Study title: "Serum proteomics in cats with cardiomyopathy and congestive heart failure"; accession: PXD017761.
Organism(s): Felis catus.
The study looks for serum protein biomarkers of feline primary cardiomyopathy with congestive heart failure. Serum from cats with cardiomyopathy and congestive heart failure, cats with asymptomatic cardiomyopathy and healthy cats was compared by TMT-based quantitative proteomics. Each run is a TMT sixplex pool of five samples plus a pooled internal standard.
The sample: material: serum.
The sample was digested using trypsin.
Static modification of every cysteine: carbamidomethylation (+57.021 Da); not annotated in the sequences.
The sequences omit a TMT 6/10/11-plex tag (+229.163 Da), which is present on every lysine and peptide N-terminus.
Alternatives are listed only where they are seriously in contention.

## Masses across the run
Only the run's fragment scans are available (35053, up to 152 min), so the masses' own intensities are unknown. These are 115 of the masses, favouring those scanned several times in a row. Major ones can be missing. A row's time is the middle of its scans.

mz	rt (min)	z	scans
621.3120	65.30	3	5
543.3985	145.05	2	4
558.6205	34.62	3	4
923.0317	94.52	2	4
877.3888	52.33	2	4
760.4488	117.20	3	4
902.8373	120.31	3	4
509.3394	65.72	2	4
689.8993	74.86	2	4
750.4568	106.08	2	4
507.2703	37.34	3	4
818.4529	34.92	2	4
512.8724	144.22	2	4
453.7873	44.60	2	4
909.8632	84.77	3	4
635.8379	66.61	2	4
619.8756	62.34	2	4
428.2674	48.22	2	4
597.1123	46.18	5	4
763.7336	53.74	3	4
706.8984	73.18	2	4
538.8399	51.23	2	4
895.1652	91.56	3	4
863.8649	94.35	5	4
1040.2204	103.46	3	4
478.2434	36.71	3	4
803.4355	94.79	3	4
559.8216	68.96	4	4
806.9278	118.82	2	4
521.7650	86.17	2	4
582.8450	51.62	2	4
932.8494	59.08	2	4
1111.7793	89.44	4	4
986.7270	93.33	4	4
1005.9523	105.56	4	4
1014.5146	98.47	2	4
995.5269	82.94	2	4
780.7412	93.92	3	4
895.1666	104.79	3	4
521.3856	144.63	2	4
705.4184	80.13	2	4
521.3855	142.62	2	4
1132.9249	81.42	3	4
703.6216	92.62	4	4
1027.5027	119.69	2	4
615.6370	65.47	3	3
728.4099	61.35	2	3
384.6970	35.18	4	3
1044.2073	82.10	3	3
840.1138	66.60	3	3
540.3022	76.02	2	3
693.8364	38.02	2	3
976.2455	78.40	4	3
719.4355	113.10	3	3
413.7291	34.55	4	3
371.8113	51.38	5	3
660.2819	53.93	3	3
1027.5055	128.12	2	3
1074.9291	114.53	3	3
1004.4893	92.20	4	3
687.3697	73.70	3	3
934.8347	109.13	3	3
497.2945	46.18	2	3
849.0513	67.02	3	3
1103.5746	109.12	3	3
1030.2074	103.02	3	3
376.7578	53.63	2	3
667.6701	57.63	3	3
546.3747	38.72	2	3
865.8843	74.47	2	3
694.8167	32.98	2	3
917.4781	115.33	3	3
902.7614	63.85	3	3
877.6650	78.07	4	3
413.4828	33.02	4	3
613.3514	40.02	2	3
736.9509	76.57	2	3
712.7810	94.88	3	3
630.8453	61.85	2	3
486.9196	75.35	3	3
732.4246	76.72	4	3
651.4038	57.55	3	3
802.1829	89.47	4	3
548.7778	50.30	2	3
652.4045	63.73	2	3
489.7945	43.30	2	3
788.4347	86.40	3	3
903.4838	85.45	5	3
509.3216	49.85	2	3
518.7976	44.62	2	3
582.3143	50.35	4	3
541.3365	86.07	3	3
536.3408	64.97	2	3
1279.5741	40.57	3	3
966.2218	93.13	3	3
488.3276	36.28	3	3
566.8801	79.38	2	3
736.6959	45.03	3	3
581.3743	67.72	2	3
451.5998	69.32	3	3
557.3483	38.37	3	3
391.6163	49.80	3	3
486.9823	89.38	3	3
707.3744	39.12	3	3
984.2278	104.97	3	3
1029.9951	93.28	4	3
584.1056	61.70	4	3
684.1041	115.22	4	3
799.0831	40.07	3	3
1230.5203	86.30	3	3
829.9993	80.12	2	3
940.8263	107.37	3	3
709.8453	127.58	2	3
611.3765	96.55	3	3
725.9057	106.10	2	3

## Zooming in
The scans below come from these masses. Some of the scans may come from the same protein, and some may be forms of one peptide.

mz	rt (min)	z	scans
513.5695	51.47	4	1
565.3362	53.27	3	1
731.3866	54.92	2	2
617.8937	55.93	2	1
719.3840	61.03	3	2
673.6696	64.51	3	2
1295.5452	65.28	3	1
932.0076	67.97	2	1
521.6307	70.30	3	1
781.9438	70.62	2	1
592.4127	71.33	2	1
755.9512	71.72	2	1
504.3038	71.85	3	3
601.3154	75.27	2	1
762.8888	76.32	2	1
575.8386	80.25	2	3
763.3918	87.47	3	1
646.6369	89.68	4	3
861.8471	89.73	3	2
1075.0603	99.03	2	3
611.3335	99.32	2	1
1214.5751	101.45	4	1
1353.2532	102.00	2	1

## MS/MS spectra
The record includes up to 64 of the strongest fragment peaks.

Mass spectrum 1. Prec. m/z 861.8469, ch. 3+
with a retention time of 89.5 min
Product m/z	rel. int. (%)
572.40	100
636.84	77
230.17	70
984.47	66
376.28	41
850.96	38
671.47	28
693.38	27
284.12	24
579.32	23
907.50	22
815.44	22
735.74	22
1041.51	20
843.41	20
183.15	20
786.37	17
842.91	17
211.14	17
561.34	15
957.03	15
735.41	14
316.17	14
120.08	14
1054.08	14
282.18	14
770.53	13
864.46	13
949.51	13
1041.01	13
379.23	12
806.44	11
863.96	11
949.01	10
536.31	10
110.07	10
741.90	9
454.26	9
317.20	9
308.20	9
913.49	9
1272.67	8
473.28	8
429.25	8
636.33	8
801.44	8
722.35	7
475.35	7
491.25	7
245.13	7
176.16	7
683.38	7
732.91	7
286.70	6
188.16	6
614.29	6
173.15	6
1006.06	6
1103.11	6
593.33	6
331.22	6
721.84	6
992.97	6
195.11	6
Explained peaks:
F immonium	120.08
int(LP-28)	183.15
int(LP)	211.14
tag ion	230.17
int(PF)	245.13
y3^2+	286.70
int(PFA)	316.17
b1	331.22
y1	376.28
int(LPFA)	429.25
b4^2+	473.28
y2	475.35
b2	491.25
y3	572.40
b6^2+	579.32
b7^2+	636.84
y4	671.47
b8^2+	693.38
b9^2+	741.90
y5	770.53
b10^2+	815.44
b11^2+	850.96
b12^2+	907.50
b13^2+	957.03
b7	1272.67
What it could be:
  TCPKPDDLPFAIVVPVK: high

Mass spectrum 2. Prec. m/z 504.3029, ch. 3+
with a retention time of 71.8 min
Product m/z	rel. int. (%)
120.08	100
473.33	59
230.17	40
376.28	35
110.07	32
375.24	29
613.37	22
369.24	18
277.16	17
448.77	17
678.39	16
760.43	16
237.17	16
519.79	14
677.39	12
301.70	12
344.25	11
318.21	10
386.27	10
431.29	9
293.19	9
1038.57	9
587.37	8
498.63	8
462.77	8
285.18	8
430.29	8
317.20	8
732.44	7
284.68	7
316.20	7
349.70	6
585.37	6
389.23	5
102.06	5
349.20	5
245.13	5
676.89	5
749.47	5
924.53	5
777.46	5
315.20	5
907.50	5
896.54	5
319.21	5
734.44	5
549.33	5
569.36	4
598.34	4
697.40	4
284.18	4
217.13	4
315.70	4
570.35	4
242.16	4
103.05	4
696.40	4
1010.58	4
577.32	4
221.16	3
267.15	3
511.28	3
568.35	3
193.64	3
Explained peaks:
F immonium	120.08
b1^2+	193.64
int(PF-28)	217.13
tag ion	230.17
y2^2+	237.17
int(PF)	245.13
b3^2+	315.70
y1	376.28
b1	386.27
b4^2+	389.23
b5^2+	462.77
y2	473.33
prec-17^3+	498.63
b6-17^2+	511.28
b6^2+	519.79
y3-18	569.36
y3-17	570.35
y3	587.37
b3-17	613.37
y4	734.44
a4	749.47
b4-17	760.43
b4	777.46
a5	896.54
b5-17	907.50
b5	924.53
a6	1010.58
b6	1038.57
What it could be:
  RPFFFNPK: high

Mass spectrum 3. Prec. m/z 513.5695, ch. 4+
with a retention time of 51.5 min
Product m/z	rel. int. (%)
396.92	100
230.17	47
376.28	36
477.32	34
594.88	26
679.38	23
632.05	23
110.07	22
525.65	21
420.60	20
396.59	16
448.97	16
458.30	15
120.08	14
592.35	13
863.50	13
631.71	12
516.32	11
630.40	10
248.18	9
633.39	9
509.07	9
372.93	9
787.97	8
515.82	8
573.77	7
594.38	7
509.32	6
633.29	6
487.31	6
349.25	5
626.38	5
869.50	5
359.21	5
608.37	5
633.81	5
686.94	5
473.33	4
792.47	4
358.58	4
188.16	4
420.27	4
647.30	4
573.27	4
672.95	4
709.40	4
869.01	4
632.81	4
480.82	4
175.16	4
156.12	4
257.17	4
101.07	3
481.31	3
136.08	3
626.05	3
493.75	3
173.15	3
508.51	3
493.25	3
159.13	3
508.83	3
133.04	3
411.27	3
Explained peaks:
tag ion	230.17
b3^3+	358.58
y1	376.28
b4^3+	396.92
b5^3+	420.60
b6^3+	458.30
y2	477.32
b7^3+	487.31
prec-18^4+	509.07
prec-17^4+	509.32
b8^3+	525.65
y3	592.35
b4^2+	594.88
b5^2+	630.40
y4	679.38
b6^2+	686.94
b8^2+	787.97
y5	792.47
y6	863.50
What it could be:
  KKEDALSDTK: high

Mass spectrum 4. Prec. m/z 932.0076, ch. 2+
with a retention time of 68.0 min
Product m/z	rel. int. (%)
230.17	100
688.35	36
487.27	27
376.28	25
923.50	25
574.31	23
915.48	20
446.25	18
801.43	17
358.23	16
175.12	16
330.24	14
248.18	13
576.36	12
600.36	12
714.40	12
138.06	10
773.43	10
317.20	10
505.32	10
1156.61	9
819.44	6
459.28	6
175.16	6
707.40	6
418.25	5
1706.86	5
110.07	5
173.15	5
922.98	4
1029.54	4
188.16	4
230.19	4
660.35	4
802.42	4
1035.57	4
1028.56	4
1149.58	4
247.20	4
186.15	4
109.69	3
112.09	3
Explained peaks:
tag ion	230.17
a1	330.24
b1	358.23
y1	376.28
a2	459.28
b2	487.27
y2	505.32
y3	576.36
b3	600.36
y4	707.40
b4	714.40
b6	915.48
prec-17^2+	923.50
b7	1028.56
y7	1035.57
b8	1156.61
What it could be:
  QELNNSLQMAEK: high

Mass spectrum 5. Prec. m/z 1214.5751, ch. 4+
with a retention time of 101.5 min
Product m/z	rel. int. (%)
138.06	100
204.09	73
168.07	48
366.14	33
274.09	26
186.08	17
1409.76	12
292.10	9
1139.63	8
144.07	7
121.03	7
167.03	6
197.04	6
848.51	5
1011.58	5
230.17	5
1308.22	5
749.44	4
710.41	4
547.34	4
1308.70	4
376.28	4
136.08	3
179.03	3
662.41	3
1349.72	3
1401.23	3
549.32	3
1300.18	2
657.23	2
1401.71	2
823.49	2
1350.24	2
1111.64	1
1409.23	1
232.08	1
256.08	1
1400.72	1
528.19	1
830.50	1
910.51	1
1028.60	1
Explained peaks:
Y immonium	136.08
oxonium HexNAc fragment	138.06
oxonium HexNAc fragment	144.07
oxonium HexNAc-2H2O	168.07
oxonium HexNAc-H2O	186.08
oxonium HexNAc	204.09
tag ion	230.17
oxonium HexHexNAc	366.14
y1	376.28
oxonium Hex2HexNAc	528.19
y3	547.34
b3	549.32
b4	662.41
y4	710.41
b5	749.44
y5	823.49
b6-18	830.50
b6	848.51
y6	910.51
b7	1011.58
b8	1139.63
Y0^2+	1308.22
Y1^2+	1409.76
What it could be:
  FATLSVYQPLAGNNSIYGNK carrying about 2239 Da of N-glycan of unsettled composition, taking the precursor as the M+1 isotope peak: fairly high

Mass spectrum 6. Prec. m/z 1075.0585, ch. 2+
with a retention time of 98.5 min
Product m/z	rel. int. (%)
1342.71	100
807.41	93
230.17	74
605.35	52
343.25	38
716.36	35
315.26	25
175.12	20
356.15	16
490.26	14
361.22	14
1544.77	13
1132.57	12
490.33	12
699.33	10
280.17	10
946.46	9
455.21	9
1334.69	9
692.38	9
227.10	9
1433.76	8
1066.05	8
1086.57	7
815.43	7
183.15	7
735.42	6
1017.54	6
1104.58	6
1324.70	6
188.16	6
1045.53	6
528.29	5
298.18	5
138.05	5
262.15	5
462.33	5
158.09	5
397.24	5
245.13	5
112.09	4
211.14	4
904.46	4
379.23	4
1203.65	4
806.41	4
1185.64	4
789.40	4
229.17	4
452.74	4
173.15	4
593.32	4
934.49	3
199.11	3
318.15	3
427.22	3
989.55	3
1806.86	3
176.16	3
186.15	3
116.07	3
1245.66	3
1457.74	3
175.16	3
Explained peaks:
R-17 immonium	112.09
y1-17	158.09
y1	175.12
int(PI-28)	183.15
int(PE-28)	199.11
int(PI)	211.14
int(PE)	227.10
tag ion	230.17
y2-17	245.13
y2	262.15
int(PIS-18)	280.17
int(PIS)	298.18
a1	315.26
int(SVM)	318.15
b1	343.25
int(PEE)	356.15
y3	361.22
int(PISV)	397.24
int(VPEE)	455.21
a2	462.33
y4	490.26
b2	490.33
int(PISVM)	528.29
b3	605.35
b4	692.38
y6-17	699.33
y6	716.36
b5-18	789.40
b5	807.41
y7	815.43
b6	904.46
y8	946.46
a7	989.55
b7	1017.54
y9	1045.53
prec-18^2+	1066.05
b8-18	1086.57
b8	1104.58
y10	1132.57
b9-18	1185.64
b9	1203.65
y11	1245.66
y12-18	1324.70
b10	1334.69
y12	1342.71
b11	1433.76
y13	1457.74
y14	1544.77
y16	1806.86
What it could be:
  LFDSDPISVMVPEEVSR: high

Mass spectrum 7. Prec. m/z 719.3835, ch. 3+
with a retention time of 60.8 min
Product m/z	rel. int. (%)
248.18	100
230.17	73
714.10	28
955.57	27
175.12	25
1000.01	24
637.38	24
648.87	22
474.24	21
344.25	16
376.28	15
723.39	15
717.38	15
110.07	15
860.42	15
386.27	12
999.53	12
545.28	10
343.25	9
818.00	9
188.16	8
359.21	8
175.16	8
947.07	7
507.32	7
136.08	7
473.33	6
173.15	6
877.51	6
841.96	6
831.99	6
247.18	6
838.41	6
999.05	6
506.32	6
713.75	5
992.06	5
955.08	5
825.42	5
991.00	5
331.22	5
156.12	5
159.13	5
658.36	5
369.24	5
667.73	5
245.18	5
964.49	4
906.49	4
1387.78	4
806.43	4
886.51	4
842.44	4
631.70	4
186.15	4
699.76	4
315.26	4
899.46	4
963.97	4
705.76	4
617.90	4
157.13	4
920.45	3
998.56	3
Explained peaks:
tag ion	230.17
a1	331.22
b1	359.21
y1	376.28
b2	474.24
y2	507.32
b3	545.28
y7^2+	648.87
b4	658.36
b9^2+	717.38
y4	723.39
b11^2+	825.42
y5	838.41
y11^2+	841.96
b6	860.42
What it could be:
  EDALSDTKDSEMK: high

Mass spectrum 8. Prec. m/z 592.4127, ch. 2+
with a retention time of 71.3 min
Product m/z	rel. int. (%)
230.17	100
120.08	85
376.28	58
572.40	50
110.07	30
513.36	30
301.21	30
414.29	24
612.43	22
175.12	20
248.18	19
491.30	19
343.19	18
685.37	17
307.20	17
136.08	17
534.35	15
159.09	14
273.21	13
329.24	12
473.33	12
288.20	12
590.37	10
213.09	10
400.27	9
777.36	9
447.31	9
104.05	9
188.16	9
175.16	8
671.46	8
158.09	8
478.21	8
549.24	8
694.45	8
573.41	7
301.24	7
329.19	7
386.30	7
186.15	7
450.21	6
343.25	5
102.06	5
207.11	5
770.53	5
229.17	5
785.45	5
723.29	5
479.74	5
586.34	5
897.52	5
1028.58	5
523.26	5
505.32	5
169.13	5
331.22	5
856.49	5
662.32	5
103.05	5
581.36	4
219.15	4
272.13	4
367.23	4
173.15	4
Relative to scan 1, this peptide measures about 1399.71 Da lighter. Shared peaks include that scan's y1, y3, y4 and y5.
Explained peaks:
tag ion	230.17
a1	273.21
b1	301.21
y1	376.28
a2	386.30
b2	414.29
b3	513.36
y3	572.40
b4	612.43
y4	671.46
y5	770.53
What it could be:
  AIVVPVK: fairly high

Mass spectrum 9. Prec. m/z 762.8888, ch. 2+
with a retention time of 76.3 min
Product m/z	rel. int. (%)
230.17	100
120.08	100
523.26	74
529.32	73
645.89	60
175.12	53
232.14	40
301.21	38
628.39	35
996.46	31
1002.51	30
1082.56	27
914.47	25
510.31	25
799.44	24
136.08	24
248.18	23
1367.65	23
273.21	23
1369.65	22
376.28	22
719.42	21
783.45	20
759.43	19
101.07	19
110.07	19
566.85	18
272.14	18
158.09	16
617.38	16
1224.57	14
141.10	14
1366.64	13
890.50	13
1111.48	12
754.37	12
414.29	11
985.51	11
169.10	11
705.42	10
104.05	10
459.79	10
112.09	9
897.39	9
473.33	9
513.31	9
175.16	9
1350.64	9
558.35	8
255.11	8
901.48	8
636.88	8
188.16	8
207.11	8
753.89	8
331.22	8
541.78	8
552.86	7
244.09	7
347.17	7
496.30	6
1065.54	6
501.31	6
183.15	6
Explained peaks:
Q immonium	101.07
M immonium	104.05
R-17 immonium	112.09
F immonium	120.08
y1-17	158.09
y1	175.12
tag ion	230.17
int(QD)	244.09
y2-17	272.14
a1	273.21
b1	301.21
b2	414.29
y4	523.26
b3	529.32
b4	628.39
prec-18^2+	753.89
prec-17^2+	754.37
b5	759.43
y7	897.39
y8	996.46
b7	1002.51
y9	1111.48
y10	1224.57
What it could be:
  ALDVMQDSFNR: high

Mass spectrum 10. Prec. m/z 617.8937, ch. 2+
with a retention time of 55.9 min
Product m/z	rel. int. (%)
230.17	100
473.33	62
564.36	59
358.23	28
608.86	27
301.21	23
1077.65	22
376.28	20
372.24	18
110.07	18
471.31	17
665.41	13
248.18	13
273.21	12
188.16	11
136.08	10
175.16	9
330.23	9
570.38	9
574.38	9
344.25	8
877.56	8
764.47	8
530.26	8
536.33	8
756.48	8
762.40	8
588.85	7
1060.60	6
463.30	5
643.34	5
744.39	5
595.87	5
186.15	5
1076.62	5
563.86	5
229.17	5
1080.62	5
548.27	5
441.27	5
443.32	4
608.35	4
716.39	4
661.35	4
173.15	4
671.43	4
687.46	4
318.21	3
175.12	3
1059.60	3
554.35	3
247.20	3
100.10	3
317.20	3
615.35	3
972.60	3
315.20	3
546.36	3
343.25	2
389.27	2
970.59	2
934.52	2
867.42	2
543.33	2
Explained peaks:
tag ion	230.17
a1	330.23
b1	358.23
y1	376.28
a2	443.32
y2	463.30
b2	471.31
y3	564.36
b3	570.38
y4	665.41
b4	671.43
y5	764.47
y6	877.56
What it could be:
  QLVTTSK: high

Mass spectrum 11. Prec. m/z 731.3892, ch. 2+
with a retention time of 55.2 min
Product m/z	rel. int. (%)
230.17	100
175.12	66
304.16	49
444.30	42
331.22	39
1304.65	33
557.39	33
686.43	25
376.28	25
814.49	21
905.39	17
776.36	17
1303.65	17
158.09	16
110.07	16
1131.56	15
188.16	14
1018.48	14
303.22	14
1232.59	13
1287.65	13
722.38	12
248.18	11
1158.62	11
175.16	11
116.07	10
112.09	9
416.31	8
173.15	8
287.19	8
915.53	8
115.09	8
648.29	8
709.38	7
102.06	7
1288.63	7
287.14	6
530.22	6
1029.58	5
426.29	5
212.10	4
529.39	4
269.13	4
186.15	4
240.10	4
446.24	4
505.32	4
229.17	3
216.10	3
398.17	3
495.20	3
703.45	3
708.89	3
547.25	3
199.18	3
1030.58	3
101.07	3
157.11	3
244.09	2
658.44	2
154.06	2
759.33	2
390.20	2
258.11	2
Explained peaks:
Q immonium	101.07
E immonium	102.06
R-17 immonium	112.09
y1-18	157.11
y1-17	158.09
y1	175.12
int(TN)	216.10
tag ion	230.17
int(EQ-18)	240.10
int(NE)	244.09
int(EQ)	258.11
y2-17	287.14
a1	303.22
y2	304.16
b1	331.22
a2	416.31
b2-18	426.29
b2	444.30
a3	529.39
y4-17	530.22
y4	547.25
b3	557.39
y5	648.29
b4	686.43
prec-18^2+	722.38
y6-17	759.33
y6	776.36
b5	814.49
y7	905.39
b6	915.53
y8	1018.48
b7	1029.58
y9	1131.56
b8	1158.62
b9	1287.65
What it could be:
  TLIEQTNEER: high

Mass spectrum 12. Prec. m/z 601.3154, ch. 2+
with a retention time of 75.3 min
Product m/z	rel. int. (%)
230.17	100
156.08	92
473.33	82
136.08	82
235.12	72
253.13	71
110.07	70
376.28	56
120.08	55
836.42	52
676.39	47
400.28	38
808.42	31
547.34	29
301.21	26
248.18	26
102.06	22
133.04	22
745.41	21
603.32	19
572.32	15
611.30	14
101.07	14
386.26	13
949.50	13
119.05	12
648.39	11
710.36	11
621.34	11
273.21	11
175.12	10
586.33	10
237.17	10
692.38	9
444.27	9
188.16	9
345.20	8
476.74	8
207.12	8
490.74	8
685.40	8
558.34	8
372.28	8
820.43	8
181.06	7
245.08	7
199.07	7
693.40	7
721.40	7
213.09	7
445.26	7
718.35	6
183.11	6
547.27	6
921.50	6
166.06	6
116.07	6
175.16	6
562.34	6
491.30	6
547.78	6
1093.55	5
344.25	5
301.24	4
Explained peaks:
E immonium	102.06
H immonium	110.07
F immonium	120.08
C(cam) immonium	133.04
y1	156.08
tag ion	230.17
y2-18	235.12
y2	253.13
a1	273.21
b1	301.21
a2	372.28
b2	400.28
b3	547.34
a4	648.39
b4	676.39
a5	808.42
b5	836.42
b6	949.50
What it could be:
  AVFECLPH: high

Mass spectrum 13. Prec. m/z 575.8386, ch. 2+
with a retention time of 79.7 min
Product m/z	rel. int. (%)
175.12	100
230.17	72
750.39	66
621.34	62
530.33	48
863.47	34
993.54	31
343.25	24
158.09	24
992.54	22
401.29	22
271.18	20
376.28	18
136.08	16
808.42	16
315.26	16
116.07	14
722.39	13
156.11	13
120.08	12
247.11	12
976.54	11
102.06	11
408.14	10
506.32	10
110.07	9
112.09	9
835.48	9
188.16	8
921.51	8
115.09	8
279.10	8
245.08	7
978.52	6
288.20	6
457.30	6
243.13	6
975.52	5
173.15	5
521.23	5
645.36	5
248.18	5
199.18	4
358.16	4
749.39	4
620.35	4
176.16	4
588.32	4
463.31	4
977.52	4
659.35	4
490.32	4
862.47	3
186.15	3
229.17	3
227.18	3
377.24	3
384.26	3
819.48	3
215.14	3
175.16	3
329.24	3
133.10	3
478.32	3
Explained peaks:
E immonium	102.06
R-17 immonium	112.09
Y immonium	136.08
y1-17	158.09
y1	175.12
int(LL-28)	199.18
int(EL-28)	215.14
int(LL)	227.18
tag ion	230.17
int(EL)	243.13
int(DE)	245.08
y2-17	271.18
int(YD)	279.10
y2	288.20
a1	315.26
b1	343.25
int(DEL)	358.16
y3-17	384.26
y3	401.29
int(YDE)	408.14
a2	478.32
b2	506.32
int(YDEL)	521.23
y4	530.33
b3	621.34
y5	645.36
a4	722.39
b4	750.39
y6	808.42
a5	835.48
b5	863.47
What it could be:
  LYDELLR: high

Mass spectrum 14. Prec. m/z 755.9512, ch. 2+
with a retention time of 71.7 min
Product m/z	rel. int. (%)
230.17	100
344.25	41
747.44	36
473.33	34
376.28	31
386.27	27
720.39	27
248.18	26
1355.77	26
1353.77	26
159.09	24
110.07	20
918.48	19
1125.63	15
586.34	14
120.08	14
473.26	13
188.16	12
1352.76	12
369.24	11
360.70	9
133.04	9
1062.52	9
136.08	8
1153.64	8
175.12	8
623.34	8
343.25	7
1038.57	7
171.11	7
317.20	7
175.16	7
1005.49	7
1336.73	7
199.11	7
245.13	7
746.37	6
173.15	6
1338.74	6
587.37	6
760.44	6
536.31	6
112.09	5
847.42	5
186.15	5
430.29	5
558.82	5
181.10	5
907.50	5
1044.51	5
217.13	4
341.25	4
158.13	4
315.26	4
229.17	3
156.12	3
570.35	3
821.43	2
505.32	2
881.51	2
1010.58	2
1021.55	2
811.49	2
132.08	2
Same neutral mass as scan 2, at another charge and at about the same time. Recurring here: scan 2's b1, b6, y1, y2 and y3.
Explained peaks:
R-17 immonium	112.09
F immonium	120.08
tag ion	230.17
y1	376.28
b1	386.27
y2	473.33
y3	587.37
prec-17^2+	747.44
b4-17	760.44
y5	881.51
b5-17	907.50
a6	1010.58
b6-17	1021.55
b6	1038.57
y7	1125.63
What it could be:
  RPFFFNPK: high

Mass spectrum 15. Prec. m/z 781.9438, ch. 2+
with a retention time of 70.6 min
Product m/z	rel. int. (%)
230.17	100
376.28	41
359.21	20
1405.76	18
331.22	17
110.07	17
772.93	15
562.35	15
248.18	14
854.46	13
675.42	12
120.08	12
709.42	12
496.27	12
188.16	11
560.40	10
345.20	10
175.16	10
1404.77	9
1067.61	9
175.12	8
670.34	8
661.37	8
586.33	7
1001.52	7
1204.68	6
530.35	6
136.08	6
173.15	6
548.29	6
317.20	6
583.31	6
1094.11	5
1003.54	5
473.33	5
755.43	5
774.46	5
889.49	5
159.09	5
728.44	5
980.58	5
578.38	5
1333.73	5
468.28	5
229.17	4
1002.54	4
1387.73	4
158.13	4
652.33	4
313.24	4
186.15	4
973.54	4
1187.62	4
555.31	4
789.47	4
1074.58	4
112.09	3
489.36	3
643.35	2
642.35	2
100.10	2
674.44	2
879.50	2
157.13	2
Explained peaks:
H immonium	110.07
F immonium	120.08
W immonium	159.09
tag ion	230.17
a1	331.22
b1	359.21
y1	376.28
a2	468.28
b2	496.27
a3	555.31
y2	562.35
b3	583.31
a4	642.35
b4-18	652.33
b4	670.34
y3	709.42
prec-18^2+	772.93
b6	854.46
a7	973.54
y6	980.58
b7	1001.52
y7	1067.61
b8	1187.62
y8	1204.68
What it could be:
  EHSSLAFWK: high

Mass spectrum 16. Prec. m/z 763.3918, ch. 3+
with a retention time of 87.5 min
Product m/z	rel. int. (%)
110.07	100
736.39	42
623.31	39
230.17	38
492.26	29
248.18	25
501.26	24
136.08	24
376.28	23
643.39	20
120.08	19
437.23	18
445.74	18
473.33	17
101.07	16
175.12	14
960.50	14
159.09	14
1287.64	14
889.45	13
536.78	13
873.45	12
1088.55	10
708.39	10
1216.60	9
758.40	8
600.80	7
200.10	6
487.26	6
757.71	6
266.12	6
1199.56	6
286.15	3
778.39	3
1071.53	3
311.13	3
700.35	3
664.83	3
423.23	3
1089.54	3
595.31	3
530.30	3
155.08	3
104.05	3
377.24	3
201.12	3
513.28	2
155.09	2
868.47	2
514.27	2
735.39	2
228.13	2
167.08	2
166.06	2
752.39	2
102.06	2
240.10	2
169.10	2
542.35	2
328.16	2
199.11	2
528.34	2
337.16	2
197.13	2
Explained peaks:
Q immonium	101.07
M immonium	104.05
H immonium	110.07
F immonium	120.08
y1	175.12
int(QA)	200.10
int(IN)	228.13
tag ion	230.17
int(HQ)	266.12
y2-17	286.15
int(QAQ)	328.16
b1	377.24
b5^2+	437.23
b2	492.26
b6^2+	501.26
y4-17	513.28
y4	530.30
b7^2+	536.78
a3	595.31
b8^2+	600.80
b3	623.31
y5	643.39
b9^2+	664.83
b10^2+	700.35
b4	736.39
prec-17^3+	757.71
y6	758.40
b5	873.45
y7	889.45
y8	960.50
y9-17	1071.53
y9	1088.55
y10	1216.60
y11	1287.64
What it could be:
  FDMIHQAQQAMDINLQR: high

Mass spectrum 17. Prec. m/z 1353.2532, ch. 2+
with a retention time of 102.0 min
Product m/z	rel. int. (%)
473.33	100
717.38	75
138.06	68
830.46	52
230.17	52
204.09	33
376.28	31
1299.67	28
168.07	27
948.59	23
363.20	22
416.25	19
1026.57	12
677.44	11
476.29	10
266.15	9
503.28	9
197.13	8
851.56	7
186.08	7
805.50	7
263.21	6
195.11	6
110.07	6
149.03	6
Explained peaks:
int(PP)	195.11
int(PV)	197.13
tag ion	230.17
int(PPA)	266.15
int(PPPA)	363.20
y1	376.28
b1	416.25
y2	473.33
int(PPPAI)	476.29
b2	503.28
b4	717.38
b5	830.46
y6	851.56
y7	948.59
b7	1026.57
b9	1299.67
What it could be:
  WSVDLPVCLPVTCPPPAIPK with an M+1 precursor: high

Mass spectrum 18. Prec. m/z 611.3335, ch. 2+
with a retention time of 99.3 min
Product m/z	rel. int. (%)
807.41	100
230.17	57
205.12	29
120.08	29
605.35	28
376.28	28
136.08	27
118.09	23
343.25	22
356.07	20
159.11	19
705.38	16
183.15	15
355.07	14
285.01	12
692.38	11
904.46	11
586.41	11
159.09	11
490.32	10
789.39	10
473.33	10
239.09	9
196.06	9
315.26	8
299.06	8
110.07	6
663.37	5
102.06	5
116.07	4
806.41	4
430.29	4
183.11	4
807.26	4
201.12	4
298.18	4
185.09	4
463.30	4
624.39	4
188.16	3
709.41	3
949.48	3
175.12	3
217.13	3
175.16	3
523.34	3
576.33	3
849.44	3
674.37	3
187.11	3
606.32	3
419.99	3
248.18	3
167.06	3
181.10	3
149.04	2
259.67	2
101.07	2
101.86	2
Compared with scan 6, the neutral mass is about 927.45 Da lighter. The peaks in common include scan 6's b1, b2, b3, b4, b5 and b6. Moved by the same mass: that scan's y9 to 118.09 (y1 here), y10 to 205.12 (y2 here).
Explained peaks:
y1	118.09
F immonium	120.08
int(IS-18)	183.11
y2-18	187.11
int(IS)	201.12
y2	205.12
tag ion	230.17
int(PIS)	298.18
a1	315.26
b1	343.25
b2	490.32
b3	605.35
b4-18	674.37
b4	692.38
b5-18	789.39
b5	807.41
b6	904.46
What it could be:
  LFDSDPISV: high

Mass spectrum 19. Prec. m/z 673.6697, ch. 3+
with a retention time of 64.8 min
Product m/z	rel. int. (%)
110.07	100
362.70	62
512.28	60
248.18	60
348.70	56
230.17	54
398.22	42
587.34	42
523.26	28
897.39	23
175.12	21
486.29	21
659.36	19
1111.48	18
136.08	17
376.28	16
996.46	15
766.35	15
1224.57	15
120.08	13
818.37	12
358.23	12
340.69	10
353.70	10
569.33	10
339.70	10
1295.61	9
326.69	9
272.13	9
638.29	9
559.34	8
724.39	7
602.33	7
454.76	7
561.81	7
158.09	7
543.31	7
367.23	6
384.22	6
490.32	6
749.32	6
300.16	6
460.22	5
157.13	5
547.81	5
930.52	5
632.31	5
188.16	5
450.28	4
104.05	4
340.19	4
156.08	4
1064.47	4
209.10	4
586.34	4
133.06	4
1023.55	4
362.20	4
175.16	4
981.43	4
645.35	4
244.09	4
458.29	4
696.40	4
Relative to scan 9, this peptide measures about 494.22 Da heavier. Recurring here: that scan's y1, y4, y7, y8, y9 and y10. Shifted by that mass: that scan's b3 to 1023.55 (b7 here).
Explained peaks:
M immonium	104.05
H immonium	110.07
F immonium	120.08
y1-17	158.09
y1	175.12
int(HA)	209.10
tag ion	230.17
int(QD)	244.09
y2-17	272.13
int(ALD)	300.16
b4-18^2+	353.70
b1	358.23
b4^2+	362.70
b5^2+	398.22
b6^2+	454.76
a2	458.29
b2	486.29
b7^2+	512.28
y4	523.26
a3	559.34
b8^2+	561.81
b3-18	569.33
b3	587.34
y5	638.29
a4	696.40
b4	724.39
y6-17	749.32
y6	766.35
y7	897.39
y8	996.46
b7	1023.55
y9	1111.48
y10	1224.57
y11	1295.61
What it could be:
  QQTHALDVMQDSFNR: high

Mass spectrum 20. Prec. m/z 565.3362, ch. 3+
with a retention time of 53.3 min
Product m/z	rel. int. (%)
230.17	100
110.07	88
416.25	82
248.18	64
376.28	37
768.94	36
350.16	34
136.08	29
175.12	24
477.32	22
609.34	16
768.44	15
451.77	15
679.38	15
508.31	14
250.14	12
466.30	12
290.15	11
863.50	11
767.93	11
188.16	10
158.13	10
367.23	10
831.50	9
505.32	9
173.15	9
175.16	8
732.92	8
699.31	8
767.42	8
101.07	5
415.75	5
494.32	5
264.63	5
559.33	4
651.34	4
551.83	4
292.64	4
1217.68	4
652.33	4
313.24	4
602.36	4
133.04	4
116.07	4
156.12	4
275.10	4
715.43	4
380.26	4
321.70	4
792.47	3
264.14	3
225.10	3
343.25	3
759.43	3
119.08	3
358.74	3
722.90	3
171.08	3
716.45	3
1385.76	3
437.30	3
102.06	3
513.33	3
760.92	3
Relative to scan 3, the neutral mass is about 357.26 Da lighter. The peaks in common include scan 3's y1, y2, y4, y5 and y6. Shifted by that mass, divided by the ion's charge: scan 3's b4^2+ to 416.25 (b3^2+ here), b5^2+ to 451.77 (b4^2+ here), b6^2+ to 508.31 (b5^2+ here), b8^2+ to 609.34 (b7^2+ here).
Explained peaks:
E immonium	102.06
tag ion	230.17
b2^2+	358.74
y1	376.28
b3^2+	416.25
b4^2+	451.77
y2	477.32
b5^2+	508.31
b6^2+	551.83
prec-18^3+	559.33
b7^2+	609.34
y4	679.38
y5	792.47
b3	831.50
y6	863.50
b7	1217.68
What it could be:
  KEDALSDTK: high

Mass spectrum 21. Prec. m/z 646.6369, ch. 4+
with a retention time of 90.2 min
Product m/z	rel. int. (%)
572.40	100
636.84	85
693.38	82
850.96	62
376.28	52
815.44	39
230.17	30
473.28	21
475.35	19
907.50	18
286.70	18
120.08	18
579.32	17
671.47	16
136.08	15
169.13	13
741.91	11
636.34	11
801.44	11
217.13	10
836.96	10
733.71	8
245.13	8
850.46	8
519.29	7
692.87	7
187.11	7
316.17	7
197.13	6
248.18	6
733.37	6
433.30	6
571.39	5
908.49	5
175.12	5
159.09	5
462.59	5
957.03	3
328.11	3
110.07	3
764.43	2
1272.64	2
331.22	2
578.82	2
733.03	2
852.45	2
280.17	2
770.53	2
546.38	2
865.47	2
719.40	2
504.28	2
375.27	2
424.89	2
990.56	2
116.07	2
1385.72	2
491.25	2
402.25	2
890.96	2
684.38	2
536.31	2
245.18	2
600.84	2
The same neutral mass as scan 1, in a different charge state. The peaks in common include scan 1's b12^2+, b13^2+, y1, y2, y3, y3^2+, y4 and y5.
Explained peaks:
F immonium	120.08
int(VP-28)	169.13
int(VP)	197.13
int(PF-28)	217.13
tag ion	230.17
int(PF)	245.13
y3^2+	286.70
int(PFA)	316.17
int(PDD)	328.11
b1	331.22
y1	376.28
b4^2+	473.28
y2	475.35
b2	491.25
y3	572.40
b6^2+	579.32
b7^2+	636.84
y4	671.47
b8-18^2+	684.38
b8^2+	693.38
b9^2+	741.91
y5	770.53
b10^2+	815.44
b11^2+	850.96
b12^2+	907.50
b13^2+	957.03
What it could be:
  TCPKPDDLPFAIVVPVK: high

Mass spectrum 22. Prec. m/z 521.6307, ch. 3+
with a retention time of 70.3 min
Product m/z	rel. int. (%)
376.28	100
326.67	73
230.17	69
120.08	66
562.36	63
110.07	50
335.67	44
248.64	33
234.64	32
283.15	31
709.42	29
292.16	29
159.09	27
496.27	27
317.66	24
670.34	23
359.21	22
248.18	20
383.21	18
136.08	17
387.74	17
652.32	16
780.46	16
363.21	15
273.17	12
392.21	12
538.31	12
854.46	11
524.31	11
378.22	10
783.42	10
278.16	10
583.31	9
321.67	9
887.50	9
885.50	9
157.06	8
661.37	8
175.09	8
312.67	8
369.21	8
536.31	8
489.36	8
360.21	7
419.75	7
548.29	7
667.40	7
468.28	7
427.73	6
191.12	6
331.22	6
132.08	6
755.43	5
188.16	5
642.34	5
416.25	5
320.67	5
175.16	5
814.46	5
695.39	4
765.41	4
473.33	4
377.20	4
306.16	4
The same neutral mass as scan 15, at another charge and at about the same time. Shared peaks include that scan's b1, b2, b3, b4, b6, y1, y2 and y3.
Explained peaks:
H immonium	110.07
F immonium	120.08
W immonium	159.09
tag ion	230.17
b2^2+	248.64
y2-17^2+	273.17
b3-18^2+	283.15
b3^2+	292.16
b4-18^2+	326.67
a1	331.22
b4^2+	335.67
b1	359.21
y1	376.28
b5-18^2+	383.21
b5^2+	392.21
b6^2+	427.73
a2	468.28
b2	496.27
y2	562.36
b3	583.31
a4	642.34
b4-18	652.32
b4	670.34
y3	709.42
a5	755.43
b5-18	765.41
y4	780.46
b5	783.42
b6	854.46
What it could be:
  EHSSLAFWK: high

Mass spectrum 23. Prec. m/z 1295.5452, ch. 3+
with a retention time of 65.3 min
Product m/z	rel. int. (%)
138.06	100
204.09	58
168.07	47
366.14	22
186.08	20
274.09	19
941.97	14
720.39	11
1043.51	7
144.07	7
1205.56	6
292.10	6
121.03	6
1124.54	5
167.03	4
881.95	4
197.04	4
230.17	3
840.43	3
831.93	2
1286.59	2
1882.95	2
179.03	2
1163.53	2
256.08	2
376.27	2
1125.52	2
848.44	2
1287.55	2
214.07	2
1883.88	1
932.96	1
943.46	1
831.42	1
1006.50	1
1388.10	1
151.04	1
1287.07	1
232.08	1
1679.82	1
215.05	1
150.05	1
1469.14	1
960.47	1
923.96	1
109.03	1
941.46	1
Explained peaks:
oxonium HexNAc fragment	138.06
oxonium HexNAc fragment	144.07
oxonium HexNAc-2H2O	168.07
oxonium HexNAc-H2O	186.08
oxonium HexNAc	204.09
tag ion	230.17
oxonium NeuAc-H2O	274.09
oxonium NeuAc	292.10
oxonium HexHexNAc	366.14
y1	376.27
y4	720.39
y5-17	831.42
Y0^2+	840.43
y5	848.44
Y1^2+	941.97
b7-17	943.46
b7	960.47
y7	1006.50
Y2^2+	1043.51
Y3^2+	1124.54
Y4^2+	1205.56
b10-18	1286.59
b10-17	1287.55
Y1	1882.95
What it could be:
  SGN[+2204.7724]WSAQPSCK: fairly high

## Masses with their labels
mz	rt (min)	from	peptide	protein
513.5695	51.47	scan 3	KKEDALSDTK	CLU
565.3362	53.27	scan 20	KEDALSDTK	CLU
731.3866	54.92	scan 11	TLIEQTNEER	CLU
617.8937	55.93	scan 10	QLVTTSK	FGA
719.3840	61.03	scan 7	EDALSDTKDSEMK	CLU
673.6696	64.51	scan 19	QQTHALDVMQDSFNR	CLU
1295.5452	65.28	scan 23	SGN[+2204.7724]WSAQPSCK	APOH
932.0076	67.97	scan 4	QELNNSLQMAEK	CLU
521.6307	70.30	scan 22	EHSSLAFWK	APOH
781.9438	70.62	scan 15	EHSSLAFWK	APOH
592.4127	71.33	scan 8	AIVVPVK	APOH
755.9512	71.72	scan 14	RPFFFNPK	CLU
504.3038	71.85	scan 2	RPFFFNPK	CLU
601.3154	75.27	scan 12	AVFECLPH	APOH
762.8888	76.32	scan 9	ALDVMQDSFNR	CLU
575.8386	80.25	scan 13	LYDELLR	CLU
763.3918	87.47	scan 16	FDMIHQAQQAMDINLQR	CLU
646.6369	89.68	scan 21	TCPKPDDLPFAIVVPVK	APOH
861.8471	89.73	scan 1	TCPKPDDLPFAIVVPVK	APOH
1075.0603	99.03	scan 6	LFDSDPISVMVPEEVSR	CLU
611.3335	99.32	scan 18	LFDSDPISV	CLU
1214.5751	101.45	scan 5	FATLSVYQPLAGNNSIYGNK plus an N-glycan near 2239 Da; its composition is open, taking the precursor as the M+1 isotope peak	APOH
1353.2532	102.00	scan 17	WSVDLPVCLPVTCPPPAIPK with an M+1 precursor	APOH

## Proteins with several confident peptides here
- Scans 1, 5, 8, 12, 15, 17, 21, 22 and 23: 7 peptides of Beta-2-glycoprotein 1 (APOH, A0ABI7X0U0). These scans cover residues 22-38, 130-177, 251-261 and 328-336 of its 345 residues.
- Scans 2, 3, 4, 6, 7, 9, 11, 13, 14, 16, 18, 19 and 20: 12 peptides of Clusterin (CLU, A0ABI7ZKA1). These scans cover residues 68-77, 90-104, 178-192, 225-232, 258-274, 334-345, 349-355 and 418-434 of its 458 residues.